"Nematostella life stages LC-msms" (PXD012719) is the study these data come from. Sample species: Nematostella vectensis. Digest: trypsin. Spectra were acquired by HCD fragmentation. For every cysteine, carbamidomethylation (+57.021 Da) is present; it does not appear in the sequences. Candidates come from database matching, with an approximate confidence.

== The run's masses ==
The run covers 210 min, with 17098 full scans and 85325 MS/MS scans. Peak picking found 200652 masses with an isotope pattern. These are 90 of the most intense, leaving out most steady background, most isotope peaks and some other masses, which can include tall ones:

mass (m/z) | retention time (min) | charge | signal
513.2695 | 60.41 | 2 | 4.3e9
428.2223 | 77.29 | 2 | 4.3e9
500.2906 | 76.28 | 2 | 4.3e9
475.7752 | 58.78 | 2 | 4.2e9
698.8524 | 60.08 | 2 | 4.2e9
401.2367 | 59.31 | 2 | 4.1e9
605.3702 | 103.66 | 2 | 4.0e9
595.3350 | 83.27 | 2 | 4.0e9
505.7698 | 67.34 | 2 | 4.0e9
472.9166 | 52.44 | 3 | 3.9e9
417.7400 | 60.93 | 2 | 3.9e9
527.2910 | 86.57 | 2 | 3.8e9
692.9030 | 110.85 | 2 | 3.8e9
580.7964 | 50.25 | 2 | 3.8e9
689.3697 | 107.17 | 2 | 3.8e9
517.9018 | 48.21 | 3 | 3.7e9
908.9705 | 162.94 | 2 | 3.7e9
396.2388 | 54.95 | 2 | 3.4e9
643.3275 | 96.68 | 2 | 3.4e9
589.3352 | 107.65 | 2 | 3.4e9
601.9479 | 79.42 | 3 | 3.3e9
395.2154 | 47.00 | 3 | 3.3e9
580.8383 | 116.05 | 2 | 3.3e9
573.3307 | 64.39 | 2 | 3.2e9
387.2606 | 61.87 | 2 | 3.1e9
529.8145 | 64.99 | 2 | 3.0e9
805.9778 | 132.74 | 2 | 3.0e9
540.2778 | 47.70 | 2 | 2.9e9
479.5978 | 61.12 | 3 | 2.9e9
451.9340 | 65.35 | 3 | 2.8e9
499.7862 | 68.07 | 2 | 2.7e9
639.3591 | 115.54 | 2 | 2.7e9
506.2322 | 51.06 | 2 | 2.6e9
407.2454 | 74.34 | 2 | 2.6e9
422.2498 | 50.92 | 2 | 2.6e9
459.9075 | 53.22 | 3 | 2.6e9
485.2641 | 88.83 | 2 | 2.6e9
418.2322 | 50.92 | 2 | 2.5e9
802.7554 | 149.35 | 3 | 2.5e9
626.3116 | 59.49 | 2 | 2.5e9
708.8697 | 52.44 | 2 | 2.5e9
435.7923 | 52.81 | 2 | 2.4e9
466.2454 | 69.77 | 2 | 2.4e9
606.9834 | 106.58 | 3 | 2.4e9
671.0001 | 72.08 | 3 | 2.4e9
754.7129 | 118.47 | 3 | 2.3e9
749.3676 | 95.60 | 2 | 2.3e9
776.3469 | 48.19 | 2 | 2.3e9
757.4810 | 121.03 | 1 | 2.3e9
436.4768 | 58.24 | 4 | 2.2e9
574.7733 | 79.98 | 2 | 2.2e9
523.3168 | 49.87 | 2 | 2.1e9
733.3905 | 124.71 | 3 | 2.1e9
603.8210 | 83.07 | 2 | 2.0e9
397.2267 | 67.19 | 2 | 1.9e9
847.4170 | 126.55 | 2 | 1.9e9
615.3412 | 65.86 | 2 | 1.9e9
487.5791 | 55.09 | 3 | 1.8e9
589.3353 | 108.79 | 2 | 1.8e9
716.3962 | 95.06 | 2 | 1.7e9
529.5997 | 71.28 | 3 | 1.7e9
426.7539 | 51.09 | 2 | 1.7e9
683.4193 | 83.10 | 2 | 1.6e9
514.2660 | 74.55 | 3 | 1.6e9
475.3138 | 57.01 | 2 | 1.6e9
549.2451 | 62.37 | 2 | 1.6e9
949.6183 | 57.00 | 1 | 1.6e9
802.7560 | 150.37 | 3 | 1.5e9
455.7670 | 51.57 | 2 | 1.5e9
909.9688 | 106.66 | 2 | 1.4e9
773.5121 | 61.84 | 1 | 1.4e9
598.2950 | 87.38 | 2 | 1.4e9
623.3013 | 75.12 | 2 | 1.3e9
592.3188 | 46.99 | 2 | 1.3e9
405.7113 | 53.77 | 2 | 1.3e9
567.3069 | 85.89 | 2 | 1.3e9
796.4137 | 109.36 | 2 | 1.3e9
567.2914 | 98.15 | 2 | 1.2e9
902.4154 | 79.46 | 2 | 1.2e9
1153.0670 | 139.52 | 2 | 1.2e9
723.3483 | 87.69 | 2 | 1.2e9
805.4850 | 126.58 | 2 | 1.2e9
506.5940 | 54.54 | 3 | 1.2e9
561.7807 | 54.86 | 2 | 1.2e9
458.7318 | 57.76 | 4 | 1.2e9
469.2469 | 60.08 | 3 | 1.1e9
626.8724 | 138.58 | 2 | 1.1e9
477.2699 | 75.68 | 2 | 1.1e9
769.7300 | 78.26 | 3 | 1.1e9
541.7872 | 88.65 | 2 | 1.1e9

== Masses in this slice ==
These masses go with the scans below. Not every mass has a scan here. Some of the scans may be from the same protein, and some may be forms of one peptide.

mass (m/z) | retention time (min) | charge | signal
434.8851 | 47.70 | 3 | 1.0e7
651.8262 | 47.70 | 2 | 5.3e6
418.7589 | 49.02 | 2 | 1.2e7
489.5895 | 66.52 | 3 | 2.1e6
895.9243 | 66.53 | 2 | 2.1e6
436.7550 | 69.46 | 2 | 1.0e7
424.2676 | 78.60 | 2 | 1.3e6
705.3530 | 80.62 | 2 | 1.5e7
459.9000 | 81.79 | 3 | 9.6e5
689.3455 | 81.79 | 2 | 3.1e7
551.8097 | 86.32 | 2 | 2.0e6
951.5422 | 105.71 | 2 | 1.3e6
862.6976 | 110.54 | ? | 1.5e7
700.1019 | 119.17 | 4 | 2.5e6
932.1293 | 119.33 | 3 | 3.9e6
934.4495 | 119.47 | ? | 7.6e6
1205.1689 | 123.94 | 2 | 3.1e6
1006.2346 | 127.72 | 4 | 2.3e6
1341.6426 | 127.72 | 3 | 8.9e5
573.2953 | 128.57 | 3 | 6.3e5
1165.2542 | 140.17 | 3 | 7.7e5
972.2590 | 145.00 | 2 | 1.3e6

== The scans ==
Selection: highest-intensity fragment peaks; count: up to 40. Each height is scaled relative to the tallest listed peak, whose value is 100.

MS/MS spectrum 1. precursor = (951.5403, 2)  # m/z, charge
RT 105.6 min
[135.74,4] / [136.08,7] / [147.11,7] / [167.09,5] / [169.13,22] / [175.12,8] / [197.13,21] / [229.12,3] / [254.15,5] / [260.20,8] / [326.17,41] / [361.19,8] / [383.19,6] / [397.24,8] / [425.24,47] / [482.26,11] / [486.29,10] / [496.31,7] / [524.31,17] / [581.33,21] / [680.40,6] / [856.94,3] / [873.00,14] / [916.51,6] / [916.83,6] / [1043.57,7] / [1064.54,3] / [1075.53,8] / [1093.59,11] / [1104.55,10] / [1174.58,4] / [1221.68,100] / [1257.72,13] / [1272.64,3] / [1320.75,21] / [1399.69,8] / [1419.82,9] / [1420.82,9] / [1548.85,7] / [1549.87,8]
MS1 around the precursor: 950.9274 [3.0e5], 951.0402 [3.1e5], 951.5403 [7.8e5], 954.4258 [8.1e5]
Interpreted peaks: y1 (147.11); y2 (260.20); y10 (1221.68); y11 (1320.75); y12 (1419.82); y13 (1548.85); y15(2+) (873.00); b3 (254.15); b5 (482.26); b6 (581.33); b7 (680.40); int. VP-CO (169.13); int. VP (197.13); int. VE (229.12); int. PVE (326.17); int. VPVE (425.24); int. PVEVV (524.31); imm Y (136.08); y12 13C (1420.82); y13 13C (1549.87)
Shortlist:
1) GVPVEVVPFAYRPVMLK picked at isotope +1: secure
Protein: Ribose-5-phosphate isomerase (NEMVEDRAFT_v1g247895, A7SX61)

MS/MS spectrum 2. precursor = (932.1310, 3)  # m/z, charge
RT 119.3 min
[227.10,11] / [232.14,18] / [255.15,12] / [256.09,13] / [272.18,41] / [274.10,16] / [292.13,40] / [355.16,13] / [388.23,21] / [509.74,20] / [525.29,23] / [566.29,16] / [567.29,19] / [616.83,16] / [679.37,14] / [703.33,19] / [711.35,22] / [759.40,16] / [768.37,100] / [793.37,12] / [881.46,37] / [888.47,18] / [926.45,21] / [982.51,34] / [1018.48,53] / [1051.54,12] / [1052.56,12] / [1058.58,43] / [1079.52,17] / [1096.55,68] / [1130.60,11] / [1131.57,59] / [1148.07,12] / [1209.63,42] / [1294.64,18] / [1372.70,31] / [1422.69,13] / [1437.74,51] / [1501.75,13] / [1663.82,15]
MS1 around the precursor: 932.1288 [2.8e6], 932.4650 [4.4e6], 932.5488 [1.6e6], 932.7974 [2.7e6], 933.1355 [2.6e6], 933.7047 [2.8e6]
Interpreted peaks: y2 (232.14); y4 (388.23); y5 (525.29); y7 (711.35); y8 (768.37); y9 (881.46); y10 (982.51); y11 (1096.55); y12 (1209.63); y13 (1372.70); y15 (1663.82); b3 (274.10); b7 (703.33); b10 (1018.48); b10(2+) (509.74); b11 (1131.57); b11(2+) (566.29); b12 (1294.64); b13 (1422.69); y11-NH3 (1079.52); b3-H2O (256.09); b4-H2O (355.16); prec-NH3(3+) (926.45); int. YQ (292.13)
Shortlist:
1) DGTVKDSPFAIYQYLNTIGGEHGVGR: secure
Protein: Argininosuccinate synthase (NEMVEDRAFT_v1g173898, A7SSL8)

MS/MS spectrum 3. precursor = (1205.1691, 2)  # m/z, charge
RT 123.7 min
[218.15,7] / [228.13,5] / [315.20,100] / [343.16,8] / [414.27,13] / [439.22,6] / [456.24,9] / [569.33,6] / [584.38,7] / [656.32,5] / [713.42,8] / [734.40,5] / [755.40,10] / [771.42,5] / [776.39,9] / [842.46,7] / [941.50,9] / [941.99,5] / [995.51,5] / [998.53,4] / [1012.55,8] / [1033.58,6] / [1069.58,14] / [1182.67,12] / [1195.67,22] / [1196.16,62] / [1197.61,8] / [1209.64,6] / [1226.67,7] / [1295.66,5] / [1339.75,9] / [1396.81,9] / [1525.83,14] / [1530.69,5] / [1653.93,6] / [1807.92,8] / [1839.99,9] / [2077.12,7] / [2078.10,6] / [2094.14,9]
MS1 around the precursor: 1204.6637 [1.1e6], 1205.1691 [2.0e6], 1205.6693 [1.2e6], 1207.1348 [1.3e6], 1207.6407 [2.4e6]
Interpreted peaks: no assignments
Shortlist: unidentified

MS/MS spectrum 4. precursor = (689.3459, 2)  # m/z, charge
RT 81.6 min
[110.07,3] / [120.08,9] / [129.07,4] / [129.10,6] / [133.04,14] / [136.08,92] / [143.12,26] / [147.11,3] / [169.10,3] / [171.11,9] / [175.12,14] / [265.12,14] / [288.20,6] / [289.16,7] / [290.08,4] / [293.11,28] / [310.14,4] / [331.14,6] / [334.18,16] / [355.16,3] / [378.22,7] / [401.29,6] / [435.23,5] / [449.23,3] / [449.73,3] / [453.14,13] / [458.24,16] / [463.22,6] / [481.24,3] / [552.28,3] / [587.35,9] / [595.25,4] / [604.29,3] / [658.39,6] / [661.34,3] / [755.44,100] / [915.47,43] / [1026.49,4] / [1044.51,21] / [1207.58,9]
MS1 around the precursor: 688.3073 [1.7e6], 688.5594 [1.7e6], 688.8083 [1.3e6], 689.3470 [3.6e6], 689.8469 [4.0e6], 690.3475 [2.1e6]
Interpreted peaks: y1 (175.12); y2 (288.20); y3 (401.29); y5 (587.35); y6 (658.39); y7 (755.44); y7(2+) (378.22); y8 (915.47); y8(2+) (458.24); y9 (1044.51); y10 (1207.58); y10(2+) (604.29); b2 (171.11); b3 (334.18); b4 (463.22); y8-H2O(2+) (449.23); y8-NH3(2+) (449.73); a2 (143.12); a4 (435.23); int. AG (129.07); int. PA (169.10); int. YE-CO (265.12); int. EC (290.08); int. YE (293.11); int. PAGE (355.16); int. YEC (453.14); imm C(cam) (133.04); imm Y (136.08)
Shortlist:
1) GIYECPAGEILR: secure
Protein: Argininosuccinate synthase (NEMVEDRAFT_v1g173898, A7SSL8)

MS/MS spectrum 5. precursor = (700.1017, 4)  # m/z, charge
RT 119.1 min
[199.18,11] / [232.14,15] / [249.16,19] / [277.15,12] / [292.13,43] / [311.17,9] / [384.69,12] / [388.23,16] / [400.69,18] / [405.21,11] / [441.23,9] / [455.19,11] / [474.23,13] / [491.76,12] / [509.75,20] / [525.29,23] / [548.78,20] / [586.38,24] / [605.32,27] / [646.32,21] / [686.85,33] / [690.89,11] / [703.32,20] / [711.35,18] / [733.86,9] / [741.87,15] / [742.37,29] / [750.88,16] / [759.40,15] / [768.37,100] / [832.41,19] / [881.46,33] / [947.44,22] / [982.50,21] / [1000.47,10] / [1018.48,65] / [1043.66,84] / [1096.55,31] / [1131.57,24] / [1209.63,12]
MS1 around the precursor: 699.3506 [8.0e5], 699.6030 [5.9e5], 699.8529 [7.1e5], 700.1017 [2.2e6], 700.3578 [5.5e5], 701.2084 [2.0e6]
Interpreted peaks: y2 (232.14); y4 (388.23); y5 (525.29); y7 (711.35); y8 (768.37); y8(2+) (384.69); y9 (881.46); y9(2+) (441.23); y10 (982.50); y10(2+) (491.76); y11 (1096.55); y11(2+) (548.78); y12 (1209.63); y12(2+) (605.32); y13(2+) (686.85); y14(2+) (750.88); y15(2+) (832.41); b7 (703.32); b8(2+) (400.69); b9 (947.44); b9(2+) (474.23); b10 (1018.48); b10(2+) (509.75); b11 (1131.57); y14-H2O(2+) (741.87); y14-NH3(2+) (742.37); b10-H2O (1000.47); int. IY-CO (249.16); int. IY (277.15); int. YQ (292.13); int. IYQ (405.21); int. YQY (455.19)
Shortlist:
1) DGTVKDSPFAIYQYLNTIGGEHGVGR picked at isotope +3: secure
Protein: Argininosuccinate synthase (NEMVEDRAFT_v1g173898, A7SSL8)

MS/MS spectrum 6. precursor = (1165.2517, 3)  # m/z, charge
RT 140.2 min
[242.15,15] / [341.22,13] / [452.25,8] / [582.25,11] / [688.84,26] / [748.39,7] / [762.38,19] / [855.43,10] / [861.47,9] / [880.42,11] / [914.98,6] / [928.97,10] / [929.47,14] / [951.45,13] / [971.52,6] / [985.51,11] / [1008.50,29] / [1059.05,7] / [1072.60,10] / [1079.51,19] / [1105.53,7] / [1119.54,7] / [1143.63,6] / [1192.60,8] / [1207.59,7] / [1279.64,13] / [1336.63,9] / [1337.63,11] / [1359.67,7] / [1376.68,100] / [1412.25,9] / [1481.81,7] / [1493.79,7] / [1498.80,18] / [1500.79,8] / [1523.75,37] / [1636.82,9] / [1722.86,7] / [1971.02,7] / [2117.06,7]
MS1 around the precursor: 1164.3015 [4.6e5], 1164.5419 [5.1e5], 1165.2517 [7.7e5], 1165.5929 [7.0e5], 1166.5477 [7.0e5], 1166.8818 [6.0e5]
Interpreted peaks: y4 (582.25); y7 (880.42); y8 (951.45); y9 (1079.51); y10 (1192.60); y11 (1279.64); y12 (1376.68); y12(2+) (688.84); y13 (1523.75); y13(2+) (762.38); y14 (1636.82); b6 (748.39); b7 (861.47); b12 (1493.79); b14(2+) (855.43); b15(2+) (928.97); b16(2+) (985.51); b17 (2117.06); b17(2+) (1059.05); y12-NH3 (1359.67); int. LQ (242.15); b15(2+) 13C (929.47)
Shortlist:
1) KVYIEDLKEEFVTDFIFPSLQANAIYEDR picked at isotope +1: probable
Protein: Argininosuccinate synthase (NEMVEDRAFT_v1g173898, A7SSL8)

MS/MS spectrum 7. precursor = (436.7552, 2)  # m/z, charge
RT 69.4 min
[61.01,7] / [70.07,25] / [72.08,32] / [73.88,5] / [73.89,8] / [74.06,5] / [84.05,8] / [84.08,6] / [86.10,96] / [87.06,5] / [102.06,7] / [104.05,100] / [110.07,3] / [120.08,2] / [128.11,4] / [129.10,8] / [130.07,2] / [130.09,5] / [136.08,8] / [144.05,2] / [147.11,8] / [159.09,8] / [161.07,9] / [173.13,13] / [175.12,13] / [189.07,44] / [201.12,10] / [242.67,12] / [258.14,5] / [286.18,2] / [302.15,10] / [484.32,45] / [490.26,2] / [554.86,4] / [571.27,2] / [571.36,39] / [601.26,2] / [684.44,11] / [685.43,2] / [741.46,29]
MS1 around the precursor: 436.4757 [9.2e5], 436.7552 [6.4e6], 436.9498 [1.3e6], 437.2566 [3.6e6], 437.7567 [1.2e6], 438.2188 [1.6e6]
Interpreted peaks: y1 (175.12); y4 (484.32); y4(2+) (242.67); y5 (571.36); y5(2+) (286.18); y6 (684.44); y7 (741.46); b2 (189.07); b3 (302.15); a2 (161.07); int. LS-CO (173.13); int. LS (201.12); int. GLS (258.14); imm P (70.07); imm V (72.08); imm L/I (86.10); imm M (104.05)
Shortlist:
1) MGLSPVLR: secure
Protein: Ribose-5-phosphate isomerase (NEMVEDRAFT_v1g247895, A7SX61)

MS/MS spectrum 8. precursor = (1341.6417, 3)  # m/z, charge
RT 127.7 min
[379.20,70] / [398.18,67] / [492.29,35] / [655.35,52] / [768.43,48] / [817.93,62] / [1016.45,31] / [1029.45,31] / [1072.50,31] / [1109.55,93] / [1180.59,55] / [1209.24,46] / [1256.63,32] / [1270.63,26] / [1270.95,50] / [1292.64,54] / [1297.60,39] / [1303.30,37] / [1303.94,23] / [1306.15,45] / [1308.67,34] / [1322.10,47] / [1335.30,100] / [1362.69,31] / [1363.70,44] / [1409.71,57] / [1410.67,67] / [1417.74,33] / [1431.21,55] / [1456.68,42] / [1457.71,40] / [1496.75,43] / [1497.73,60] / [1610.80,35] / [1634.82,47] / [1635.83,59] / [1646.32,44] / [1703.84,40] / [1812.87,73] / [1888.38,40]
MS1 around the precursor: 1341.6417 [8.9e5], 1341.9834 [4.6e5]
Interpreted peaks: y3 (379.20); y4 (492.29); y5 (655.35); y6 (768.43); y9 (1109.55); y10 (1180.59); y11 (1308.67); y12 (1409.71); y14(2+) (817.93); y23(2+) (1306.15); y24(2+) (1362.69); y25(2+) (1431.21); y26(2+) (1496.75); y28(2+) (1610.80); y29(2+) (1646.32); y30(2+) (1703.84); y32(2+) (1812.87); y33(3+) (1270.95); y34(3+) (1303.30); b3 (398.18); b18(2+) (1016.45); prec-H2O(3+) (1335.30)
Shortlist:
1) NPWSMDAN[Deamidated]LMHISYEAGILENPKTQAPEDIYLMTK picked at isotope +1: favoured
2) NPWSMDANLMHISYEAGILENPKTQAPEDIYLMTK picked at isotope +2: outside chance
The extra dalton could be deamidation or an isotope peak.
Protein: Argininosuccinate synthase (NEMVEDRAFT_v1g173898, A7SSL8)

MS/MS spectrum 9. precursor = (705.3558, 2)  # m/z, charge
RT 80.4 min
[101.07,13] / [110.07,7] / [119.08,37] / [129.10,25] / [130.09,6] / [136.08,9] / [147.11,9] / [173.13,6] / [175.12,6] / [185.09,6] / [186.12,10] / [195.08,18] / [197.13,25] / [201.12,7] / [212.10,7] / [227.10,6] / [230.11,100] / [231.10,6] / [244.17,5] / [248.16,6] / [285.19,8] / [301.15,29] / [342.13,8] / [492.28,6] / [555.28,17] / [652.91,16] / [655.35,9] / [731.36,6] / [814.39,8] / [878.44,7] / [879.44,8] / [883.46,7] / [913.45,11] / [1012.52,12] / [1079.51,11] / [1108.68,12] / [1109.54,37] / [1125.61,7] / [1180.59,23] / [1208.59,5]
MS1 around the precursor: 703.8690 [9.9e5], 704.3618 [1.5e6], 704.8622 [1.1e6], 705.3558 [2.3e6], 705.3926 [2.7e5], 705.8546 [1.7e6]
Interpreted peaks: y1 (147.11); y2 (248.16); y4 (492.28); y5 (655.35); y7 (883.46); y9(2+) (555.28); y10 (1180.59); b2 (230.11); b3 (301.15); y1-H2O (129.10); y1-NH3 (130.09); b2-H2O (212.10); int. PE (227.10); int. PED (342.13); int. PEDIYL (731.36); imm Q (101.07); imm Y (136.08)
Shortlist:
1) TQAPEDIYLMTK: secure
Protein: Argininosuccinate synthase (NEMVEDRAFT_v1g173898, A7SSL8)

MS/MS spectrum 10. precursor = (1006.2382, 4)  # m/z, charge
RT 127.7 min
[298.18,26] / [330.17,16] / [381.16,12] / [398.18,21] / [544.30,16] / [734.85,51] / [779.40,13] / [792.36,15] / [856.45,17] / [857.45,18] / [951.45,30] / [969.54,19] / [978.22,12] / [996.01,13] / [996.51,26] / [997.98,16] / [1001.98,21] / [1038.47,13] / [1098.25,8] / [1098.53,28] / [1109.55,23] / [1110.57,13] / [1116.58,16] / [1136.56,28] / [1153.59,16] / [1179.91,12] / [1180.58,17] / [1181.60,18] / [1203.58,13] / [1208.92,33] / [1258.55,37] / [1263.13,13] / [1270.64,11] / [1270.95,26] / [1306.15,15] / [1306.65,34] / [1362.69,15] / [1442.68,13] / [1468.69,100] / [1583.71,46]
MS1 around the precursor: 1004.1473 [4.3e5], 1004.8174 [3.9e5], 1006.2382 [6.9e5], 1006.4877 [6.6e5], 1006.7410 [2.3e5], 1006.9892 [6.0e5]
Interpreted peaks: y9 (1109.55); y10 (1180.58); y17(2+) (996.01); y20(2+) (1116.58); y23(2+) (1306.15); y24(2+) (1362.69); b3 (398.18); b3-NH3 (381.16); y17(2+) 13C (996.51); y23(2+) 13C (1306.65)
Shortlist:
1) NPWSMDANLMHISYEAGILENPKTQAPEDIYLMTK picked at isotope +1: uncertain
Protein: Argininosuccinate synthase (NEMVEDRAFT_v1g173898, A7SSL8), if the peptide is right

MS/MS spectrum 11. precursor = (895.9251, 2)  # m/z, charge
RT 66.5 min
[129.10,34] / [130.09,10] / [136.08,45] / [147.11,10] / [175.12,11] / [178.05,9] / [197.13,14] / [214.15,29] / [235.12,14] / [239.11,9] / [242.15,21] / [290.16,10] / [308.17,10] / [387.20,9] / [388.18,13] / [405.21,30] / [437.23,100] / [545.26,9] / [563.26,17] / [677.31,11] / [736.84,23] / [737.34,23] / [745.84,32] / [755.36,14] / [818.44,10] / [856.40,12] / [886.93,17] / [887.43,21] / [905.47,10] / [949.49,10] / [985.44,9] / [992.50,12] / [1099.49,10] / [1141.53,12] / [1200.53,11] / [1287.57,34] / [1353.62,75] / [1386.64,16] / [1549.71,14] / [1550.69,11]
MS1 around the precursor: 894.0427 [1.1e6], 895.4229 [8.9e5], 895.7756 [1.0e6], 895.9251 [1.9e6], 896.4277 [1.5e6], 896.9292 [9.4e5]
Interpreted peaks: y1 (147.11); y8 (856.40); y9 (985.44); y10 (1099.49); y11 (1200.53); y12 (1287.57); y13 (1386.64); y14 (1549.71); b2 (242.15); b3 (405.21); y1-H2O (129.10); y1-NH3 (130.09); b3-H2O (387.20); b3-NH3 (388.18); a2 (214.15); prec-H2O(2+) (886.93); prec-NH3(2+) (887.43); imm Y (136.08)
Shortlist:
1) QLYVSTNEGSSYESVK: secure
Protein: PKD domain-containing protein (NEMVEDRAFT_v1g245806, A7SK47)

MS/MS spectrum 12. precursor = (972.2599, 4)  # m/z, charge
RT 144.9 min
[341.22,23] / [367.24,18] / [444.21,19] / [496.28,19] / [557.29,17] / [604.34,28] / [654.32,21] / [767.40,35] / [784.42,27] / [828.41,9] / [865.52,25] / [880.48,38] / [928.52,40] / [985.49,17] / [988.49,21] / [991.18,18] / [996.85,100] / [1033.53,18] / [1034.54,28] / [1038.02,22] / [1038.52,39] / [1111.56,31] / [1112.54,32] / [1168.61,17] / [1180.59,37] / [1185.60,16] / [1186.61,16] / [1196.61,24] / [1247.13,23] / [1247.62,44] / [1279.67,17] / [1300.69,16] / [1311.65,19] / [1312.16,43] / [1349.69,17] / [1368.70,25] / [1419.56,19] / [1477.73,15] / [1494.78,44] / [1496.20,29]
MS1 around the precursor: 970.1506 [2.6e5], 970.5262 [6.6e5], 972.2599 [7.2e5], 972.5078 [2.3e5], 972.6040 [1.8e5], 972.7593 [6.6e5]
Interpreted peaks: y6 (604.34); y10 (1033.53); y11 (1180.59); y12 (1279.67); y18(2+) (988.49); y19(2+) (1038.02); y20(2+) (1111.56); y22(2+) (1196.61); y23(2+) (1247.13); y24(2+) (1311.65); y28(2+) (1494.78); y28(3+) (996.85); y29(3+) (1034.54); b4 (444.21); b5 (557.29); b7 (784.42); b6-NH3 (654.32); b7-NH3 (767.40); b8-NH3 (880.48); int. LNL (341.22); int. IPGV (367.24); int. PGVLE (496.28); y19(2+) 13C (1038.52); y23(2+) 13C (1247.62); y24(2+) 13C (1312.16)
Shortlist:
1) LNTDLNLIPGVLETGLFVNMTNHVVFGKEDGSIATR picked at isotope +1: probable
Protein: Ribose-5-phosphate isomerase (NEMVEDRAFT_v1g247895, A7SX61)

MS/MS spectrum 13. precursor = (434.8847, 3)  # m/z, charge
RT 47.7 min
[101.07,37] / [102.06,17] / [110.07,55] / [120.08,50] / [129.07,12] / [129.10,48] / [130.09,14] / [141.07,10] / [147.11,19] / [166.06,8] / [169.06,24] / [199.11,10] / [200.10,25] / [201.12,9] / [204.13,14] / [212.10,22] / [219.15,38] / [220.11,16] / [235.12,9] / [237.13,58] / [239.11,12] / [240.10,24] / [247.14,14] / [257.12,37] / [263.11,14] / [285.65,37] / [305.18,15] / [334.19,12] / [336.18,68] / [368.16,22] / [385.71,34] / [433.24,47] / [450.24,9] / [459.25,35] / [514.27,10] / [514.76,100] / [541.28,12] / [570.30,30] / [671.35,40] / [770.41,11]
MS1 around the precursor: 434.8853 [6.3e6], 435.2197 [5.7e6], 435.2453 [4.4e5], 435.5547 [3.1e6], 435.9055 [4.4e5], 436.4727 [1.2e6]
Interpreted peaks: y1 (147.11); y2 (204.13); y3 (305.18); y5 (433.24); y6 (570.30); y6(2+) (285.65); y7 (671.35); y7(2+) (336.18); y8 (770.41); y8(2+) (385.71); y9(2+) (459.25); y1-H2O (129.10); y1-NH3 (130.09); y9-H2O(2+) (450.24); y10-H2O(2+) (514.27); y10-NH3(2+) (514.76); b2-H2O (169.06); b3-H2O (240.10); b4-H2O (368.16); a1 (102.06); int. GA (129.07); int. AQ (200.10); int. VT (201.12); int. FV-CO (219.15); int. TH (239.11); int. FV (247.14); int. GAQ (257.12); imm Q (101.07); imm H (110.07); imm F (120.08)
Shortlist:
1) EGAQFVTHGATGK: secure
Protein: Argininosuccinate synthase (NEMVEDRAFT_v1g173898, A7SSL8)

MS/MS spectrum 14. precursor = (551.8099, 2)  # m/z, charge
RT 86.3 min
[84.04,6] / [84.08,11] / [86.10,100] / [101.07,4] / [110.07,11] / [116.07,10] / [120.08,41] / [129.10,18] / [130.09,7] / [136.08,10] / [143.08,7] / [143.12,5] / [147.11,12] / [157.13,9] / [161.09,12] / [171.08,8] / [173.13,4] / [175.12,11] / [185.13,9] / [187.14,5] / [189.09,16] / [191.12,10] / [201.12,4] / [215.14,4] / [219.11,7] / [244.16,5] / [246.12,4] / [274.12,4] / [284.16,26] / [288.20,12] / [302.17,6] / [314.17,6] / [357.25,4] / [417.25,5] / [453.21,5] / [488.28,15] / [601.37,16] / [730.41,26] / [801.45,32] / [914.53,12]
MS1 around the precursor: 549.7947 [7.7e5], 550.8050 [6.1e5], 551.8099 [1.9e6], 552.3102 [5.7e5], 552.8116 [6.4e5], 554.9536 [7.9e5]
Interpreted peaks: y1 (175.12); y2 (288.20); y3 (417.25); y4 (488.28); y5 (601.37); y6 (730.41); y7 (801.45); y8 (914.53); b2 (189.09); b3 (302.17); b2-H2O (171.08); b3-H2O (284.16); a2 (161.09); int. LA-CO (157.13); int. LA (185.13); int. TL-CO (187.14); int. TL (215.14); int. LAE (314.17); imm E-H2O (84.04); imm L/I (86.10)
Shortlist:
1) STLAELAEIR: secure
Protein: Ribosome-recycling factor, mitochondrial (NEMVEDRAFT_v1g103700, A7S3V4)

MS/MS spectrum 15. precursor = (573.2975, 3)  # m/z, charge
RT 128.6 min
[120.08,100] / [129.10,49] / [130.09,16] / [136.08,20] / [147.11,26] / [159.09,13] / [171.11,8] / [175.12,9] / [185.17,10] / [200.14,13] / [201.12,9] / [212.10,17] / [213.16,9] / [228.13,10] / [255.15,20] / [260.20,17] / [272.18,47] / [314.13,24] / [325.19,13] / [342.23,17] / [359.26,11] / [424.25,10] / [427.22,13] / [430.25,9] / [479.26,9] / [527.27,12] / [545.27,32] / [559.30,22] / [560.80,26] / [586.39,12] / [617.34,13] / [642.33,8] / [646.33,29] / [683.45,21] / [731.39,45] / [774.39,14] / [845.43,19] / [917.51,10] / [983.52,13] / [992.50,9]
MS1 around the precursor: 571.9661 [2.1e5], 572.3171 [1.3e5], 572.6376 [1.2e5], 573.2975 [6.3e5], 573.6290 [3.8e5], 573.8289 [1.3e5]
Interpreted peaks: y1 (175.12); y4 (559.30); y5 (646.33); y6 (774.39); y7 (845.43); y8 (992.50); a2 (272.18); int. PTD (314.13); int. IPTD (427.22); imm F (120.08); imm W (159.09)
Shortlist:
1) WIPTDLFAQSPTWR: probable
Protein: Cytochrome c oxidase assembly protein COX15 homolog (NEMVEDRAFT_v1g82762, A7RII8)
Probable co-eluting peptide: KGMLDPLEVHLLDFPNIVIK, charge 4, m/z 573.57; its peaks: y1 (147.11); y2 (260.20); y3 (359.26); b4 (430.25); b5 (545.27); y5 (586.39); b6 (642.33); y6 (683.45); b9 (983.52)

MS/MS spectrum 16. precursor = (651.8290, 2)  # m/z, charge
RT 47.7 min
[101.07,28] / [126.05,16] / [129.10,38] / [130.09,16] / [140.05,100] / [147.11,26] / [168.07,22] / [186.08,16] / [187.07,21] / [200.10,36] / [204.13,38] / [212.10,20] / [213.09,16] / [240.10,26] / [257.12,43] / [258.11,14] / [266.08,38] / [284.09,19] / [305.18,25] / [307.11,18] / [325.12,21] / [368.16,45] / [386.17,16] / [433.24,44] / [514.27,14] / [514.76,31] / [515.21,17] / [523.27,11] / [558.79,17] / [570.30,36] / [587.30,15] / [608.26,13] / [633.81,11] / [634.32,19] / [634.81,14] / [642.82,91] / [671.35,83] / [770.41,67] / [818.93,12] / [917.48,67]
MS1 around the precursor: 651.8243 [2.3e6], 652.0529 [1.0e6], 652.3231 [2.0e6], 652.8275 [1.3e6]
Same neutral mass as scan 13, in a different charge state and at about the same time. The peaks in common include scan 13's y1, y2, y3, y5, y6, y7 and y8.
Interpreted peaks: y1 (147.11); y2 (204.13); y3 (305.18); y5 (433.24); y6 (570.30); y7 (671.35); y8 (770.41); y9 (917.48); y10(2+) (523.27); y11(2+) (558.79); y12(2+) (587.30); b2 (187.07); b3 (258.11); b4 (386.17); y1-H2O (129.10); y1-NH3 (130.09); y10-H2O(2+) (514.27); y10-NH3(2+) (514.76); b3-H2O (240.10); b4-H2O (368.16); prec-H2O(2+) (642.82); int. AQ (200.10); int. GAQ (257.12); imm Q (101.07)
Shortlist:
1) EGAQFVTHGATGK: probable
Protein: Argininosuccinate synthase (NEMVEDRAFT_v1g173898, A7SSL8)

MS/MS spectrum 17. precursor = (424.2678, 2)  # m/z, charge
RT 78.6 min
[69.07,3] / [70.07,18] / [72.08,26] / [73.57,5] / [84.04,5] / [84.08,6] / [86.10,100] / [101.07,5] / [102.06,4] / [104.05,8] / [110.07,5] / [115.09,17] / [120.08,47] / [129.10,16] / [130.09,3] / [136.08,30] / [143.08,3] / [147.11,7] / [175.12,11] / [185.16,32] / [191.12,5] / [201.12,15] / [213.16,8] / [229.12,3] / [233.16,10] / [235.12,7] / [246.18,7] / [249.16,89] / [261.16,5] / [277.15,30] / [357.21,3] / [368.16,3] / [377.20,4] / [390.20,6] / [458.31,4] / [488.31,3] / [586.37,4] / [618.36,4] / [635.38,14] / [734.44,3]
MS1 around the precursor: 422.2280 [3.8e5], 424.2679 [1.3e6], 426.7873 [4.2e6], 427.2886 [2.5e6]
Interpreted peaks: y1 (147.11); y2 (246.18); y4 (488.31); y5 (635.38); y6 (734.44); b2 (213.16); y1-H2O (129.10); y1-NH3 (130.09); y3-H2O (357.21); a2 (185.16); int. EV-CO (201.12); int. EV (229.12); int. FI-CO (233.16); int. FI (261.16); int. FIE (390.20); imm V (72.08); imm E-H2O (84.04); imm K-NH3 (84.08); imm L/I (86.10); imm E (102.06); imm F (120.08)
Shortlist:
1) IVFIEVK: secure
Protein: PKD domain-containing protein (NEMVEDRAFT_v1g245806, A7SK47)

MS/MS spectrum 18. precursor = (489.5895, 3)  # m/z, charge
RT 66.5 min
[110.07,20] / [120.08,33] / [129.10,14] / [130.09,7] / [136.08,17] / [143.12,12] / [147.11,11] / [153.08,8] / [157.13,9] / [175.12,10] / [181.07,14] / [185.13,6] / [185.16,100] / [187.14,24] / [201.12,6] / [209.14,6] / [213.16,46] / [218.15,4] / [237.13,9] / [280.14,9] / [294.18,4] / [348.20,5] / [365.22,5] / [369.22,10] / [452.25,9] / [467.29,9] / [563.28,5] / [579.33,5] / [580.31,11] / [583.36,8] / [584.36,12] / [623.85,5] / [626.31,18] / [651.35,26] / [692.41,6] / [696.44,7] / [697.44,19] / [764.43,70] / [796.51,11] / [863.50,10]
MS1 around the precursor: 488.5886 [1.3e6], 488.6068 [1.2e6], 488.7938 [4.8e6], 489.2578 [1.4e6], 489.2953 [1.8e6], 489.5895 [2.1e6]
Interpreted peaks: y1 (175.12); b2 (201.12); imm F (120.08)
Shortlist:
1) ISNQGMSLADFKR: uncertain
Protein: Cytochrome c oxidase assembly protein COX15 homolog (NEMVEDRAFT_v1g82762, A7RII8), if the peptide is right

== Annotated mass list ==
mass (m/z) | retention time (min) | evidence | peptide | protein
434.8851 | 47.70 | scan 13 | EGAQFVTHGATGK | Argininosuccinate synthase (A7SSL8)
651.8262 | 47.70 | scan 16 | EGAQFVTHGATGK | Argininosuccinate synthase (A7SSL8)
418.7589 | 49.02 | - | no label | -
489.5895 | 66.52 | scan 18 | ISNQGMSLADFKR (uncertain) | Cytochrome c oxidase assembly protein COX15 homolog (A7RII8), if the peptide is right
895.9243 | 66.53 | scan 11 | QLYVSTNEGSSYESVK | PKD domain-containing protein (A7SK47)
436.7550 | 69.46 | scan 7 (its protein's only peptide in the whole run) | MGLSPVLR | Ribose-5-phosphate isomerase (A7SX61) (rests on one peptide)
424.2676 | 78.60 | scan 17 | IVFIEVK | PKD domain-containing protein (A7SK47)
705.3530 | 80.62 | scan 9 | TQAPEDIYLMTK | Argininosuccinate synthase (A7SSL8)
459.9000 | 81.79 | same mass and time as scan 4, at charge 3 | GIYECPAGEILR | Argininosuccinate synthase (A7SSL8)
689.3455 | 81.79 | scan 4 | GIYECPAGEILR | Argininosuccinate synthase (A7SSL8)
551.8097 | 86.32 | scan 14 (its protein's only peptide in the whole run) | STLAELAEIR | Ribosome-recycling factor, mitochondrial (A7S3V4) (rests on one peptide)
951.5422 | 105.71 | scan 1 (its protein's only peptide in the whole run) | GVPVEVVPFAYRPVMLK picked at isotope +1 | Ribose-5-phosphate isomerase (A7SX61) (rests on one peptide)
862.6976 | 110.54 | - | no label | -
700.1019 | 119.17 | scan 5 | DGTVKDSPFAIYQYLNTIGGEHGVGR picked at isotope +3 | Argininosuccinate synthase (A7SSL8)
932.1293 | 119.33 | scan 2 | DGTVKDSPFAIYQYLNTIGGEHGVGR | Argininosuccinate synthase (A7SSL8)
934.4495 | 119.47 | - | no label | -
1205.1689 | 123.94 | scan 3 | no label | -
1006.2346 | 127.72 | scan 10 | NPWSMDANLMHISYEAGILENPKTQAPEDIYLMTK picked at isotope +1 (uncertain) | Argininosuccinate synthase (A7SSL8), if the peptide is right
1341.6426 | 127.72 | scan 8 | NPWSMDAN[Deamidated]LMHISYEAGILENPKTQAPEDIYLMTK picked at isotope +1 (uncertain) | Argininosuccinate synthase (A7SSL8)
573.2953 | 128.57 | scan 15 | WIPTDLFAQSPTWR | Cytochrome c oxidase assembly protein COX15 homolog (A7RII8)
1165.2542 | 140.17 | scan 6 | KVYIEDLKEEFVTDFIFPSLQANAIYEDR picked at isotope +1 | Argininosuccinate synthase (A7SSL8)
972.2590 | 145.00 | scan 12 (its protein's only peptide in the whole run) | LNTDLNLIPGVLETGLFVNMTNHVVFGKEDGSIATR picked at isotope +1 | Ribose-5-phosphate isomerase (A7SX61) (rests on one peptide)

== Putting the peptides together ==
- Scans 1, 7 and 12: 3 peptides of Ribose-5-phosphate isomerase (NEMVEDRAFT_v1g247895, A7SX61). These scans cover residues 135-151, 155-162 and 193-228 of its 231 residues.
- Scans 2, 4, 5, 6, 8, 9, 13 and 16: 6 peptides of Argininosuccinate synthase (NEMVEDRAFT_v1g173898, A7SSL8). These scans cover residues 61-89, 112-124, 180-214, 243-268 and 283-294 of its 401 residues. Scan 10 may belong here too.
- Scans 11 and 17: 2 peptides of PKD domain-containing protein (NEMVEDRAFT_v1g245806, A7SK47). These scans cover residues 182-197 and 258-264 of its 1145 residues.